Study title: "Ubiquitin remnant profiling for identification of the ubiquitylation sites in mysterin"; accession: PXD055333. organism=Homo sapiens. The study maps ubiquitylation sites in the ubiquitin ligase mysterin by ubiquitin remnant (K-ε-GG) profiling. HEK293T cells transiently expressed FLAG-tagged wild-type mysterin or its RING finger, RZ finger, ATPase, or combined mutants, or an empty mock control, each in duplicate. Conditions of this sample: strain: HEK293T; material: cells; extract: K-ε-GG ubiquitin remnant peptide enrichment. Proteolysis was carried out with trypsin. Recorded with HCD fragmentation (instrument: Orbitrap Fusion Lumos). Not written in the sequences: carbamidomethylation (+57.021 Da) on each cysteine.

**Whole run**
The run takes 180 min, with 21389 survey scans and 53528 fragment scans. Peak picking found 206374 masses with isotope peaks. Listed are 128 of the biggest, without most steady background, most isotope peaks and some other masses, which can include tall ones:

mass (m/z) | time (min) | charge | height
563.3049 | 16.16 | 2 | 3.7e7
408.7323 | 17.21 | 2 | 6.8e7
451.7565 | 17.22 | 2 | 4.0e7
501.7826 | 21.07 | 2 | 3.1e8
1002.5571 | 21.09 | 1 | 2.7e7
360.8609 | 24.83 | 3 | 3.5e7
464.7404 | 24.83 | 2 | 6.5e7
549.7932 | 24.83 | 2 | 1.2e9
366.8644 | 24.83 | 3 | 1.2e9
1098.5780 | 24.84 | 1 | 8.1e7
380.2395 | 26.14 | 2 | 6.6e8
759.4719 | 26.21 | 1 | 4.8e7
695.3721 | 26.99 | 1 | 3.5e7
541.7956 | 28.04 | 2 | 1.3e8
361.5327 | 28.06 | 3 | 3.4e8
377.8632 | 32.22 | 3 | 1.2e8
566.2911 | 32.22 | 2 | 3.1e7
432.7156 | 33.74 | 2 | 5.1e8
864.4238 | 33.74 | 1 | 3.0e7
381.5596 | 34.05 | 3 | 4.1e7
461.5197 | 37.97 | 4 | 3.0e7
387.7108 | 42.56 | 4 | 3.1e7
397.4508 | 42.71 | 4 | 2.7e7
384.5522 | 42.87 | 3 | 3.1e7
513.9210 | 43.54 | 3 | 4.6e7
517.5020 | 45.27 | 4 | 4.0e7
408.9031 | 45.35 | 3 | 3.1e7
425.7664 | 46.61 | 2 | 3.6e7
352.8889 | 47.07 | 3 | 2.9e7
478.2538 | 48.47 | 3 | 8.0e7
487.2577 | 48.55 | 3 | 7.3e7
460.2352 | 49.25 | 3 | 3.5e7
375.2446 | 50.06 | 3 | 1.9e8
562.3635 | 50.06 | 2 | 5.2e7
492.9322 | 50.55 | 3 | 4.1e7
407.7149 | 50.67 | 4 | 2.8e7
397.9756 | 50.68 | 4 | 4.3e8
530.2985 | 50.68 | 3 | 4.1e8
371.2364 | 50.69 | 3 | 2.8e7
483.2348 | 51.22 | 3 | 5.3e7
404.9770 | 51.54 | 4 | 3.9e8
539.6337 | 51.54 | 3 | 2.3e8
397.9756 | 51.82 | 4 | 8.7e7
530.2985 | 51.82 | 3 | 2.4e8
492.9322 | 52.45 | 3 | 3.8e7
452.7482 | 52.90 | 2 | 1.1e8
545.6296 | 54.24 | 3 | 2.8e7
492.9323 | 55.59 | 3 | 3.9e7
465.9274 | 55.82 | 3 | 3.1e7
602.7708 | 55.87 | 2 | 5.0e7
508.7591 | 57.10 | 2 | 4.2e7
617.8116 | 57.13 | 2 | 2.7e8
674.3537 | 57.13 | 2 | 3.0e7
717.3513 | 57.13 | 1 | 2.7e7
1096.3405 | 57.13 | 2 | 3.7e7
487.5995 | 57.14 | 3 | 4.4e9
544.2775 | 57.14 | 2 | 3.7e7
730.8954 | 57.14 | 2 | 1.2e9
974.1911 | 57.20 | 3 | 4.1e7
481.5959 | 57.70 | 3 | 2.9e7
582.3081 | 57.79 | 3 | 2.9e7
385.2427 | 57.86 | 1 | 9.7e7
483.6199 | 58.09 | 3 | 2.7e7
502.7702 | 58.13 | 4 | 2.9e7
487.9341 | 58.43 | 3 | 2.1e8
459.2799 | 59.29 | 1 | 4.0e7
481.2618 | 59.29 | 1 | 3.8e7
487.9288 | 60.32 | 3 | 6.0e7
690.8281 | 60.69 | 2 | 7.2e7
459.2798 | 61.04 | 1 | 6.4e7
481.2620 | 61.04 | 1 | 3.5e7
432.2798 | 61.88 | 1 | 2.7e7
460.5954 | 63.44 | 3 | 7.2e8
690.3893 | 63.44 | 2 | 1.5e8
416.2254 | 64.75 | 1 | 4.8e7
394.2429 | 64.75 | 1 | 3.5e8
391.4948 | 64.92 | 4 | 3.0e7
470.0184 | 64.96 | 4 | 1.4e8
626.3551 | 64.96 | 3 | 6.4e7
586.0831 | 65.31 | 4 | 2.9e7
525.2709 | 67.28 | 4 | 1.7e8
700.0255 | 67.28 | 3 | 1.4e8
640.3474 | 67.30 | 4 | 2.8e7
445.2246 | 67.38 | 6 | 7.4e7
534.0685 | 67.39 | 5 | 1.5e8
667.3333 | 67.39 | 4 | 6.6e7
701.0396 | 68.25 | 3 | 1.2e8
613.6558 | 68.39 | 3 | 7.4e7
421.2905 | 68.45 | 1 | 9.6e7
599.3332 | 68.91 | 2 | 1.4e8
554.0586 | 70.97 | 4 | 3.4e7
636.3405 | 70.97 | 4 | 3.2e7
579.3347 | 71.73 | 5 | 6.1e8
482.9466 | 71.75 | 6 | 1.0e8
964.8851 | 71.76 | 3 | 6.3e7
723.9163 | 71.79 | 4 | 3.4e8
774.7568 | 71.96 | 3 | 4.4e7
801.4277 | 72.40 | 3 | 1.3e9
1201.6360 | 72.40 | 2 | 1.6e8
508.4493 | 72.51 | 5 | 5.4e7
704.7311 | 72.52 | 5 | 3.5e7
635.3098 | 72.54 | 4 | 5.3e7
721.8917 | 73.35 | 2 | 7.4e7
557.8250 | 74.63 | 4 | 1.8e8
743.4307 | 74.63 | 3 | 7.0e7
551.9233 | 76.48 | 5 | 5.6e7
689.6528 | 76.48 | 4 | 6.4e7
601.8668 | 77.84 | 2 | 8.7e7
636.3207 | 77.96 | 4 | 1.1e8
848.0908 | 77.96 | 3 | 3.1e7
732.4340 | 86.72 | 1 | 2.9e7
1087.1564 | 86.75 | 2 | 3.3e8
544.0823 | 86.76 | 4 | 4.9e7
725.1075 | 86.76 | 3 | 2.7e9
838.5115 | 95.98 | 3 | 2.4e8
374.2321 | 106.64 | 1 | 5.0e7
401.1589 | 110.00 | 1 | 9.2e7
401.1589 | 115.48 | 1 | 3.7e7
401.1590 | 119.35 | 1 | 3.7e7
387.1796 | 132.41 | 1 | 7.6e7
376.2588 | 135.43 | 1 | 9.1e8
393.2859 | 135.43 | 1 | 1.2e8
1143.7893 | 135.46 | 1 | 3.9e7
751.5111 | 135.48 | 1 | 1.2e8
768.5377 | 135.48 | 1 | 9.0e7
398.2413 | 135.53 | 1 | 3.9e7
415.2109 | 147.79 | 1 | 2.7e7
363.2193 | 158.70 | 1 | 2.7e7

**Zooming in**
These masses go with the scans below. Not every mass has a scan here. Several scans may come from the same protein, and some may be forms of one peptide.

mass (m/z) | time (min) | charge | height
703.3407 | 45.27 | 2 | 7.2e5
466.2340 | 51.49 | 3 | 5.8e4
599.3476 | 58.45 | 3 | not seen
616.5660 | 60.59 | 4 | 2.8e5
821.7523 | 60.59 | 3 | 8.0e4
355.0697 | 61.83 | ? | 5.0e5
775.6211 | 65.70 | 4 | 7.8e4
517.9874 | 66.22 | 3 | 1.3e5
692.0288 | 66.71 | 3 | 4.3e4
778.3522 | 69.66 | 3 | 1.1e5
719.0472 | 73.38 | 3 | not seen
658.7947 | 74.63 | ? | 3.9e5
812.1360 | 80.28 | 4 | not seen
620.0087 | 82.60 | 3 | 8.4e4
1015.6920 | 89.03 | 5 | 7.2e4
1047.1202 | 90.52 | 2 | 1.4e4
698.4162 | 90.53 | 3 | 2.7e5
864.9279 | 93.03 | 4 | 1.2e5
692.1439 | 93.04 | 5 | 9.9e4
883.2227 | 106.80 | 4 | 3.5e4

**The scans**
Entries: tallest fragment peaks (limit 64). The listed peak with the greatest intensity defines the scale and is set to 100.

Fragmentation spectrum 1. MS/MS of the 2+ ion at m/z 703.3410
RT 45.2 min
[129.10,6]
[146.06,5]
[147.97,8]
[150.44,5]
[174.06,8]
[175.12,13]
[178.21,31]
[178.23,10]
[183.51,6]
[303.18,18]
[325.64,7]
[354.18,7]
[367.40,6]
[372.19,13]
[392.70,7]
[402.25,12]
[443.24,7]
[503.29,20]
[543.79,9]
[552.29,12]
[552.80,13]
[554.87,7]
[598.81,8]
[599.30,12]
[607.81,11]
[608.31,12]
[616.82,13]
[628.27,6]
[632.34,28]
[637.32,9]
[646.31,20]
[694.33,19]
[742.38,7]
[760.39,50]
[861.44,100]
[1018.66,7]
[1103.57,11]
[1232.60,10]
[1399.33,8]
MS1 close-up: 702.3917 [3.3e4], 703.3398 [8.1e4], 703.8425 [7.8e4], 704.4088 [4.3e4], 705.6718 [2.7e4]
Best match: (ac)-MEK(gg)TQETVQR
Assignment confidence: 0.99
Protein: Geranylgeranyl pyrophosphate synthase (GGPS1, O95749)
Fragment matches: {"175.12": "y1", "303.18": "y2", "402.25": "y3", "503.29": "y4", "632.34": "y5", "760.39": "y6", "861.44": "y7", "1103.57": "y8", "552.29": "y8^2", "1232.60": "y9", "616.82": "y9^2", "174.06": "b1", "742.38": "y6-H2O", "372.19": "y6-NH3^2", "607.81": "y9-H2O^2", "608.31": "y9-NH3^2", "628.27": "b4-H2O", "146.06": "a1", "694.33": "precursor-H2O^2", "552.80": "y8^2+i"}

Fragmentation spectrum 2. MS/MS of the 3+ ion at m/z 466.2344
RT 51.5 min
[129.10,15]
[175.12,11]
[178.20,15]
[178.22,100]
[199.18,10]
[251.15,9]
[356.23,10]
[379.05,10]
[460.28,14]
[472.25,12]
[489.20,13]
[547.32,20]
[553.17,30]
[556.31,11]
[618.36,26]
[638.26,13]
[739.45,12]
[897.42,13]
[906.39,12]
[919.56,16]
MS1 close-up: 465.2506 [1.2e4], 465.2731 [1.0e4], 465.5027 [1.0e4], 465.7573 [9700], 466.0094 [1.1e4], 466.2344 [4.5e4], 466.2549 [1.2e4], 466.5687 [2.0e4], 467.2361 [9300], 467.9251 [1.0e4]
Best match: CYNDLLASAK(gg)K
Assignment confidence: 0.85
Alternatives: something unlisted (confidence 0.15)
Protein: Centrosomal protein of 55 kDa (CEP55, Q53EZ4)
Fragment matches: {"460.28": "y3", "547.32": "y4", "618.36": "y5", "553.17": "b4", "129.10": "y1-H2O"}

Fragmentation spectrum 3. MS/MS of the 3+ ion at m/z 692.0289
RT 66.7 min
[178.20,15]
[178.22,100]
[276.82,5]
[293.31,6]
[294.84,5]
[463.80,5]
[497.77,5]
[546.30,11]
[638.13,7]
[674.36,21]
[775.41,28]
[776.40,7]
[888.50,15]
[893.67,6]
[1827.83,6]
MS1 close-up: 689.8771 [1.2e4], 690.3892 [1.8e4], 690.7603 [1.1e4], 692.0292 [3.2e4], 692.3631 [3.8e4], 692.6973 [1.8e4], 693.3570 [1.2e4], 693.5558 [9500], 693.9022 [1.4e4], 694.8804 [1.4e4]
Best match: EK(gg)SVAGQVCLITGAGSGLGR
Assignment confidence: 0.60
Alternatives: something unlisted (confidence 0.40)
Protein: Retinol dehydrogenase 10 (RDH10, Q8IZV5), if the peptide is right
Fragment matches: {"546.30": "y6", "674.36": "y8", "775.41": "y9", "888.50": "y10"}

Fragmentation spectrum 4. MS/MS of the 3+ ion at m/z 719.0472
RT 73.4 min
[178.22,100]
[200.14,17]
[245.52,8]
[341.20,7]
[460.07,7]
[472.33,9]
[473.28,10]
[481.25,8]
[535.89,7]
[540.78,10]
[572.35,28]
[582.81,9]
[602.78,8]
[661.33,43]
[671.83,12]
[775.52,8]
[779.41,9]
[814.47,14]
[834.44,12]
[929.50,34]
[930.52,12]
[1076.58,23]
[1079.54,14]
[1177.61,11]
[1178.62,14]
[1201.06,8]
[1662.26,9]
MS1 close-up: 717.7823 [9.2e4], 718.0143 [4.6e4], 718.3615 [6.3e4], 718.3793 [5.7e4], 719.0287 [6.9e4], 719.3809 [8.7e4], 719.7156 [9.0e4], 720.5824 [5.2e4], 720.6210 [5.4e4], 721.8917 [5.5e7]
Best match: NIK(gg)HSGNITFDEIVNIAR
Assignment confidence: 0.90
Protein: Large ribosomal subunit protein uL11 (RPL12, P30050)
Fragment matches: {"473.28": "y4", "572.35": "y5", "814.47": "y7", "929.50": "y8", "1076.58": "y9", "1177.61": "y10", "1079.54": "b9", "834.44": "y15-H2O^2", "481.25": "b8-NH3^2", "200.14": "a2"}

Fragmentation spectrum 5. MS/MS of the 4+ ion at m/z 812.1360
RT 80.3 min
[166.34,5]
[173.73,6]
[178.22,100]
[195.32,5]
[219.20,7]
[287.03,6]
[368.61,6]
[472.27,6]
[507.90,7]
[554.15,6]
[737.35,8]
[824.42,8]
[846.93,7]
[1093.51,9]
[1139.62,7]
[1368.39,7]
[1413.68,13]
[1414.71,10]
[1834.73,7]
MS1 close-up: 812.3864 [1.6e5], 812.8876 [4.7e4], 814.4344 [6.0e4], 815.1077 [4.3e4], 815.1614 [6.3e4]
Best match: AQGCISLEALNK(gg)HVDECLDGPSISENFK
Assignment confidence: 0.55
Alternatives: something unlisted (confidence 0.45)
Protein: DNA polymerase kappa (POLK, Q9UBT6), if the peptide is right
Fragment matches: {"824.42": "y7", "1093.51": "y10"}

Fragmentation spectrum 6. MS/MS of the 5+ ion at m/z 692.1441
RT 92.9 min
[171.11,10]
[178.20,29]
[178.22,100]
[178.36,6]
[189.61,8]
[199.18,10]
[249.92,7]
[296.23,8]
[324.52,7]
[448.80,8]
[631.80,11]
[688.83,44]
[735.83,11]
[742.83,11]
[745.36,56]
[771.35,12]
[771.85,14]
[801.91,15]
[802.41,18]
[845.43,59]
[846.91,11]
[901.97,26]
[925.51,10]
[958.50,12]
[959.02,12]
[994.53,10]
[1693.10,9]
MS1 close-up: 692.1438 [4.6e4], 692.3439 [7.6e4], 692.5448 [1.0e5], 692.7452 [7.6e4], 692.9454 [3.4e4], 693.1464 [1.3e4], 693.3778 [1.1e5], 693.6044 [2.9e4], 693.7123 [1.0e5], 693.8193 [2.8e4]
Best match: GLADKQGPEECDAVALLSLINSCDHFVVDRK
Assignment confidence: 0.90
Protein: Uncharacterized protein CXorf38 (CXorf38, Q8TB03)
Fragment matches: {"631.80": "y10^2", "688.83": "y11^2", "745.36": "y12^2", "801.91": "y13^2", "845.43": "y14^2", "901.97": "y15^2", "958.50": "y16^2", "171.11": "b2", "735.83": "b14^2", "771.35": "b15^2", "771.85": "b15^2+i", "802.41": "y13^2+i"}

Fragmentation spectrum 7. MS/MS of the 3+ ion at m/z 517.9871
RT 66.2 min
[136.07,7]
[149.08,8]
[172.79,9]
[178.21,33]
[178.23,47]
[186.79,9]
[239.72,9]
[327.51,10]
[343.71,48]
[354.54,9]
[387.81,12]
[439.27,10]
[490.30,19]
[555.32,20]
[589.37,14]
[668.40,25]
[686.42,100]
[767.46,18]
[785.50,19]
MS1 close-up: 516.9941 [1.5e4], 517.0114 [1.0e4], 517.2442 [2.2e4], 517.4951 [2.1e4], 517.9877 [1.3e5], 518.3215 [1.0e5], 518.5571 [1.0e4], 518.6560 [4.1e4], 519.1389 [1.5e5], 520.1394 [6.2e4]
Best match: IENVVLVVPVK(gg)TK
Assignment confidence: 0.85
Alternatives: IENVVLVVPVKTK(gg) (confidence 0.15)
Protein: Xaa-Pro aminopeptidase 1 (XPNPEP1, Q9NQW7)
Fragment matches (top candidate): {"490.30": "y3", "589.37": "y4", "686.42": "y5", "343.71": "y5^2", "785.50": "y6", "555.32": "b5", "668.40": "b6", "767.46": "b7", "439.27": "internal PVK(gg)"}

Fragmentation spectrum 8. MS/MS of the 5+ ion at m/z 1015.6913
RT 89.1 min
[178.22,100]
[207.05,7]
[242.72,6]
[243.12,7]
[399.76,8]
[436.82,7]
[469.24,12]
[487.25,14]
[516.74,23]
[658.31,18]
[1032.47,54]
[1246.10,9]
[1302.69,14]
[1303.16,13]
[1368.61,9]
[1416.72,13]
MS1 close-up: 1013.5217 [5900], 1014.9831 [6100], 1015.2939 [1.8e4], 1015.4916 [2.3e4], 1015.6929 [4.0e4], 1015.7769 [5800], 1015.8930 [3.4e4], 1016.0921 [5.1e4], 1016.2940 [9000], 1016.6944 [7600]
Best match: no peptide assigned

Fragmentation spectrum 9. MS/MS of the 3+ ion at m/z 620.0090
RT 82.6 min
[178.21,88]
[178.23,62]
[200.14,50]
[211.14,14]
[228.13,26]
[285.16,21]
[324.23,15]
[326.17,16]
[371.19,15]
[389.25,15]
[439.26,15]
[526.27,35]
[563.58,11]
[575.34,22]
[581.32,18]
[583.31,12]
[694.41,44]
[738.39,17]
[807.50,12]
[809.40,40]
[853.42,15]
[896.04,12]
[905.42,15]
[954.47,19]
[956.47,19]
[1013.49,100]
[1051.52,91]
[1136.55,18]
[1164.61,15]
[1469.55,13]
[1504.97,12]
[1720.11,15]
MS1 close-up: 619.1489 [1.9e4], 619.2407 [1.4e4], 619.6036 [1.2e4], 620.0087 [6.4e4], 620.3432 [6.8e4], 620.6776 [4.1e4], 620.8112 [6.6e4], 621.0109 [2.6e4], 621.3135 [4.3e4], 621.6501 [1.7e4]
Best match: VGVDPLIIPTDYWK(gg)K
Assignment confidence: 0.99
Protein: Xaa-Pro aminopeptidase 1 (XPNPEP1, Q9NQW7)
Fragment matches: {"389.25": "y2", "575.34": "y3", "738.39": "y4", "853.42": "y5", "954.47": "y6", "1051.52": "y7", "526.27": "y7^2", "1164.61": "y8", "371.19": "b4", "581.32": "b6", "694.41": "b7", "807.50": "b8", "324.23": "internal PLI", "326.17": "internal DPL", "439.26": "internal DPLI", "905.42": "internal PTDYWK(gg)"}
Further peaks fit a co-eluting peptide: NLGFGMGIEFR (2+, m/z 620.81): b2 228.13, b3 285.16, y7 809.40, y8 956.47, y9 1013.49

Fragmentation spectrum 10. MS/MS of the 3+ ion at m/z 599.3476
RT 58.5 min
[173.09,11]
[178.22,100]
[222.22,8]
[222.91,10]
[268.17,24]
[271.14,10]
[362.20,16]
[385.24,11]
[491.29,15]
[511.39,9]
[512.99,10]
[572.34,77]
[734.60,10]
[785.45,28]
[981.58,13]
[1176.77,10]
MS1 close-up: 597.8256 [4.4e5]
Best match: ATLVK(gg)STPVNVPISQK
Assignment confidence: 0.90
Protein: Programmed cell death 6-interacting protein (PDCD6IP, Q8WUM4)
Fragment matches: {"362.20": "y3", "572.34": "y5", "785.45": "y7", "981.58": "y9", "491.29": "y9^2", "173.09": "b2", "385.24": "b4", "268.17": "b3-H2O"}

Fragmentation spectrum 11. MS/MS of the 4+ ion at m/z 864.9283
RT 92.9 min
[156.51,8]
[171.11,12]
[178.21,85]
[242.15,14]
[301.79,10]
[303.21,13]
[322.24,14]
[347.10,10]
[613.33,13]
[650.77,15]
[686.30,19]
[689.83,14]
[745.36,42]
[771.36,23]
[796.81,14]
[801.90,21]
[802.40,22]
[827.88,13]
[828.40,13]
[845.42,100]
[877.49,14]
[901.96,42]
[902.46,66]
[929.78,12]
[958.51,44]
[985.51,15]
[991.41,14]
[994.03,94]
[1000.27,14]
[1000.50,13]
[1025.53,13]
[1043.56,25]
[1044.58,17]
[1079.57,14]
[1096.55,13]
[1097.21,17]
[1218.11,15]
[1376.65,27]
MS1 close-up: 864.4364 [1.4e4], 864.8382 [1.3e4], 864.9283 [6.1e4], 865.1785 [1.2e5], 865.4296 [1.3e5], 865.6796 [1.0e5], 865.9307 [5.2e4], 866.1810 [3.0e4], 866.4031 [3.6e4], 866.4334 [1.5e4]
Same neutral mass as scan 6, in a different charge state and at about the same time. Recurring here: that scan's b2, b15^2, y12^2, y13^2, y14^2, y15^2 and y16^2.
Best match: GLADKQGPEECDAVALLSLINSCDHFVVDRK
Assignment confidence: 0.90
Protein: Uncharacterized protein CXorf38 (CXorf38, Q8TB03)
Fragment matches: {"303.21": "y2", "1376.65": "y11", "745.36": "y12^2", "801.90": "y13^2", "845.42": "y14^2", "901.96": "y15^2", "958.51": "y16^2", "994.03": "y17^2", "1043.56": "y18^2", "929.78": "y24^3", "171.11": "b2", "242.15": "b3", "613.33": "b6", "650.77": "b12^2", "686.30": "b13^2", "771.36": "b15^2", "827.88": "b16^2", "985.51": "y17-NH3^2", "347.10": "internal CDA", "802.40": "y13^2+i", "902.46": "y15^2+i"}

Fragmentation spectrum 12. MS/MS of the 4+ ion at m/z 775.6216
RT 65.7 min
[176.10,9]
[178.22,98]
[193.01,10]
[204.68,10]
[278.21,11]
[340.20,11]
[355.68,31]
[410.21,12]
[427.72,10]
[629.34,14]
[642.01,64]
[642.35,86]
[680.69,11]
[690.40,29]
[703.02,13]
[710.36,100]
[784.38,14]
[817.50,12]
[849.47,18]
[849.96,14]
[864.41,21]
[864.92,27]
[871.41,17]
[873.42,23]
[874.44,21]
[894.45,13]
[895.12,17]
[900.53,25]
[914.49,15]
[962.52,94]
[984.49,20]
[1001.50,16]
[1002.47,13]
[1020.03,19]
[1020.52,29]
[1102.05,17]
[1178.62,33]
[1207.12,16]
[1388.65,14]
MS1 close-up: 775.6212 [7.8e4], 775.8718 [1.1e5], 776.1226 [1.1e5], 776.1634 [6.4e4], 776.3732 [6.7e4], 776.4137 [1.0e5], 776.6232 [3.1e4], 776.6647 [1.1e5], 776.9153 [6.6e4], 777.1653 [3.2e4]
Best match: SPTAALNESLVECPK(gg)CNIQYPATEHR
Assignment confidence: 0.90
Protein: Centrosomal protein of 55 kDa (CEP55, Q53EZ4)
Fragment matches: {"710.36": "y6", "355.68": "y6^2", "873.42": "y7", "410.21": "y10^3", "1388.65": "y11", "864.41": "y13^2", "784.38": "b8", "871.41": "b9", "984.49": "b10"}

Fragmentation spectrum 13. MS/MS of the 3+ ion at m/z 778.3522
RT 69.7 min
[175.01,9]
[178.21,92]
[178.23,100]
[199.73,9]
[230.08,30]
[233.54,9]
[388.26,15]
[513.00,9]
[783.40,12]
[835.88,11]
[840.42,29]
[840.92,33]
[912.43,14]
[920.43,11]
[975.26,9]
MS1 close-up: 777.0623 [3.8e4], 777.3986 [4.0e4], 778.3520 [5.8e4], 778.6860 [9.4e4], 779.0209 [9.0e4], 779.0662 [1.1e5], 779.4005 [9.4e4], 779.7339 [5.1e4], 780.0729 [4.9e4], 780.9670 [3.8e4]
Best match: DNYTCPTEEEYK(gg)AMVLQK
Assignment confidence: 0.60
Alternatives: something unlisted (confidence 0.40)
Protein: Geranylgeranyl pyrophosphate synthase (GGPS1, O95749), if the peptide is right
Fragment matches: {"388.26": "y3", "840.42": "y13^2", "920.43": "y14^2", "230.08": "b2", "840.92": "y13^2+i"}

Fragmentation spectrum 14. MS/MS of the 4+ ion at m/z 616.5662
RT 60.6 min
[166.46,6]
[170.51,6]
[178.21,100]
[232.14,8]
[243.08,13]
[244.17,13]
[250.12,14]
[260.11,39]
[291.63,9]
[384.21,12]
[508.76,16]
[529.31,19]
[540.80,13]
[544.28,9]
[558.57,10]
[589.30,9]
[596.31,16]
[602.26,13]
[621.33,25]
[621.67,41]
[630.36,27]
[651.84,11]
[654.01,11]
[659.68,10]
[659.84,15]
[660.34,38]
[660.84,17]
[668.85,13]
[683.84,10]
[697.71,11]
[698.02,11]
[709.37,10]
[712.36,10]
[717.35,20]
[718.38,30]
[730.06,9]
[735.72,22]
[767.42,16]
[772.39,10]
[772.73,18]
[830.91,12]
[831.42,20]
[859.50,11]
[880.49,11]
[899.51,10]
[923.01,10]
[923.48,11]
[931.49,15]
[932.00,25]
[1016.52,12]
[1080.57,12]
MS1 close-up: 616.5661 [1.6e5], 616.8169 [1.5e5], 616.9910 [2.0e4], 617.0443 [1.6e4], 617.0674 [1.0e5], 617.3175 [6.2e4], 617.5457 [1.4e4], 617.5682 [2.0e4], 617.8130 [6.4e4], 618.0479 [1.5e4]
Best match: MQLDNPSK(gg)VQQAELHTGSLPR
Assignment confidence: 0.90
Protein: Acetyl-CoA carboxylase 1 (ACACA, Q13085)
Fragment matches: {"529.31": "y5", "630.36": "y6", "767.42": "y7", "384.21": "y7^2", "880.49": "y8", "1080.57": "y10", "540.80": "y10^2", "668.85": "y12^2", "718.38": "y13^2", "931.49": "y16^2", "621.33": "y16^3", "260.11": "b2", "602.26": "b5", "596.31": "y11-NH3^2", "659.84": "y12-H2O^2", "660.34": "y12-NH3^2", "709.37": "y13-H2O^2", "243.08": "b2-NH3", "621.67": "y16^3+i", "932.00": "y16^2+i"}

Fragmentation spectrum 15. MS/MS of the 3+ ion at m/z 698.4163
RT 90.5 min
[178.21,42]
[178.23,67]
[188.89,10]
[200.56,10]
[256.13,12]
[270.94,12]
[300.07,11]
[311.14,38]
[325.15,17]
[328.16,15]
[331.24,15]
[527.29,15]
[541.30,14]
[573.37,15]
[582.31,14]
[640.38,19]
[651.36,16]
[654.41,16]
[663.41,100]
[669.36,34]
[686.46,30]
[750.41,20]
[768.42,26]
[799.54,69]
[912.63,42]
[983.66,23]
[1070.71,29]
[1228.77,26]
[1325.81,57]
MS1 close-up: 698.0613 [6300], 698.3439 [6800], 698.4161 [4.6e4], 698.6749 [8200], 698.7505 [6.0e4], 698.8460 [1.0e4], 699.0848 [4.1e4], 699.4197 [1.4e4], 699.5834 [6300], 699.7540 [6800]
Best match: QAQIEVVPSASALIIK(gg)ALK
Assignment confidence: 0.99
Protein: Large ribosomal subunit protein uL11 (RPL12, P30050)
Fragment matches: {"331.24": "y3", "573.37": "y4", "686.46": "y5", "799.54": "y6", "912.63": "y7", "983.66": "y8", "1070.71": "y9", "1228.77": "y11", "1325.81": "y12", "663.41": "y12^2", "328.16": "b3", "669.36": "b6", "768.42": "b7", "654.41": "y12-H2O^2", "311.14": "b3-NH3", "651.36": "b6-H2O", "750.41": "b7-H2O", "256.13": "internal PSA", "527.29": "internal PSASAL"}

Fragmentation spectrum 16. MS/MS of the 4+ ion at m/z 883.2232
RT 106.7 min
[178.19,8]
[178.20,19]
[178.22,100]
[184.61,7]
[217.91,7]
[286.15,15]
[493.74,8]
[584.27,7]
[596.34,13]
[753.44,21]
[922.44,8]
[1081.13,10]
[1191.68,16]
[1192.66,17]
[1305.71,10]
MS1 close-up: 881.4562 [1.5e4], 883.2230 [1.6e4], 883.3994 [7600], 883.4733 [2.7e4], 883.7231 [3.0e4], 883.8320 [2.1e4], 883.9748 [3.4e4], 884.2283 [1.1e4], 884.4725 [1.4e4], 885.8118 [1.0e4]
Best match: VWYVSNIDGTHIAK(gg)TLAQLNPESSLFIIASK
Assignment confidence: 0.60
Alternatives: something unlisted (confidence 0.40)
Protein: Glucose-6-phosphate isomerase (GPI, P06744), if the peptide is right
Fragment matches: {"1191.68": "y11", "596.34": "y11^2", "1305.71": "y12", "753.44": "y20^3", "286.15": "b2"}

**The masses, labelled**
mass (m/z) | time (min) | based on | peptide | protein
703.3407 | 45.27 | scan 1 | (ac)-MEK(gg)TQETVQR | GGPS1
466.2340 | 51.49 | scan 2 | CYNDLLASAK(gg)K | CEP55
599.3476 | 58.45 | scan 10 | ATLVK(gg)STPVNVPISQK | PDCD6IP
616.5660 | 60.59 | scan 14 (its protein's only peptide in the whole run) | MQLDNPSK(gg)VQQAELHTGSLPR | ACACA (rests on one peptide)
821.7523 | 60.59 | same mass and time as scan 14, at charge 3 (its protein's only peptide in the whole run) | MQLDNPSK(gg)VQQAELHTGSLPR | ACACA (rests on one peptide)
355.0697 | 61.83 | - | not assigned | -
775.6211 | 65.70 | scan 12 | SPTAALNESLVECPK(gg)CNIQYPATEHR | CEP55
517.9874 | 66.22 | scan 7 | IENVVLVVPVK(gg)TK (site uncertain) | XPNPEP1
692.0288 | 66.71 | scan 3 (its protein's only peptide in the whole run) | EK(gg)SVAGQVCLITGAGSGLGR (uncertain) | RDH10, if the peptide is right (rests on one peptide)
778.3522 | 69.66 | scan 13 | DNYTCPTEEEYK(gg)AMVLQK (uncertain) | GGPS1, if the peptide is right
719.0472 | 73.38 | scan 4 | NIK(gg)HSGNITFDEIVNIAR | RPL12
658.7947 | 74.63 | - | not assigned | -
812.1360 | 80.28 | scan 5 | AQGCISLEALNK(gg)HVDECLDGPSISENFK (uncertain) | POLK, if the peptide is right
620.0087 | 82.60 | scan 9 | VGVDPLIIPTDYWK(gg)K | XPNPEP1
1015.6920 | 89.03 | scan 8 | not assigned | -
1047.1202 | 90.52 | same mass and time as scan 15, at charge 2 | QAQIEVVPSASALIIK(gg)ALK | RPL12
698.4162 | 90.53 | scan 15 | QAQIEVVPSASALIIK(gg)ALK | RPL12
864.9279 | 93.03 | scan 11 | GLADKQGPEECDAVALLSLINSCDHFVVDRK | CXorf38
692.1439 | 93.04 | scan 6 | GLADKQGPEECDAVALLSLINSCDHFVVDRK | CXorf38
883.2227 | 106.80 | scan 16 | VWYVSNIDGTHIAK(gg)TLAQLNPESSLFIIASK (uncertain) | GPI, if the peptide is right

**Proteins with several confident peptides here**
- Scans 2 and 12: 2 peptides of Centrosomal protein of 55 kDa (CEP55, Q53EZ4). These scans cover residues 236-246 and 428-453 of its 464 residues.
- Scans 4 and 15: 2 peptides of Large ribosomal subunit protein uL11 (RPL12, P30050). These scans cover residues 68-86 and 97-114 of its 165 residues.
- Scans 7 and 9: 2 peptides of Xaa-Pro aminopeptidase 1 (XPNPEP1, Q9NQW7). These scans cover residues 117-131 and 536-548 of its 623 residues.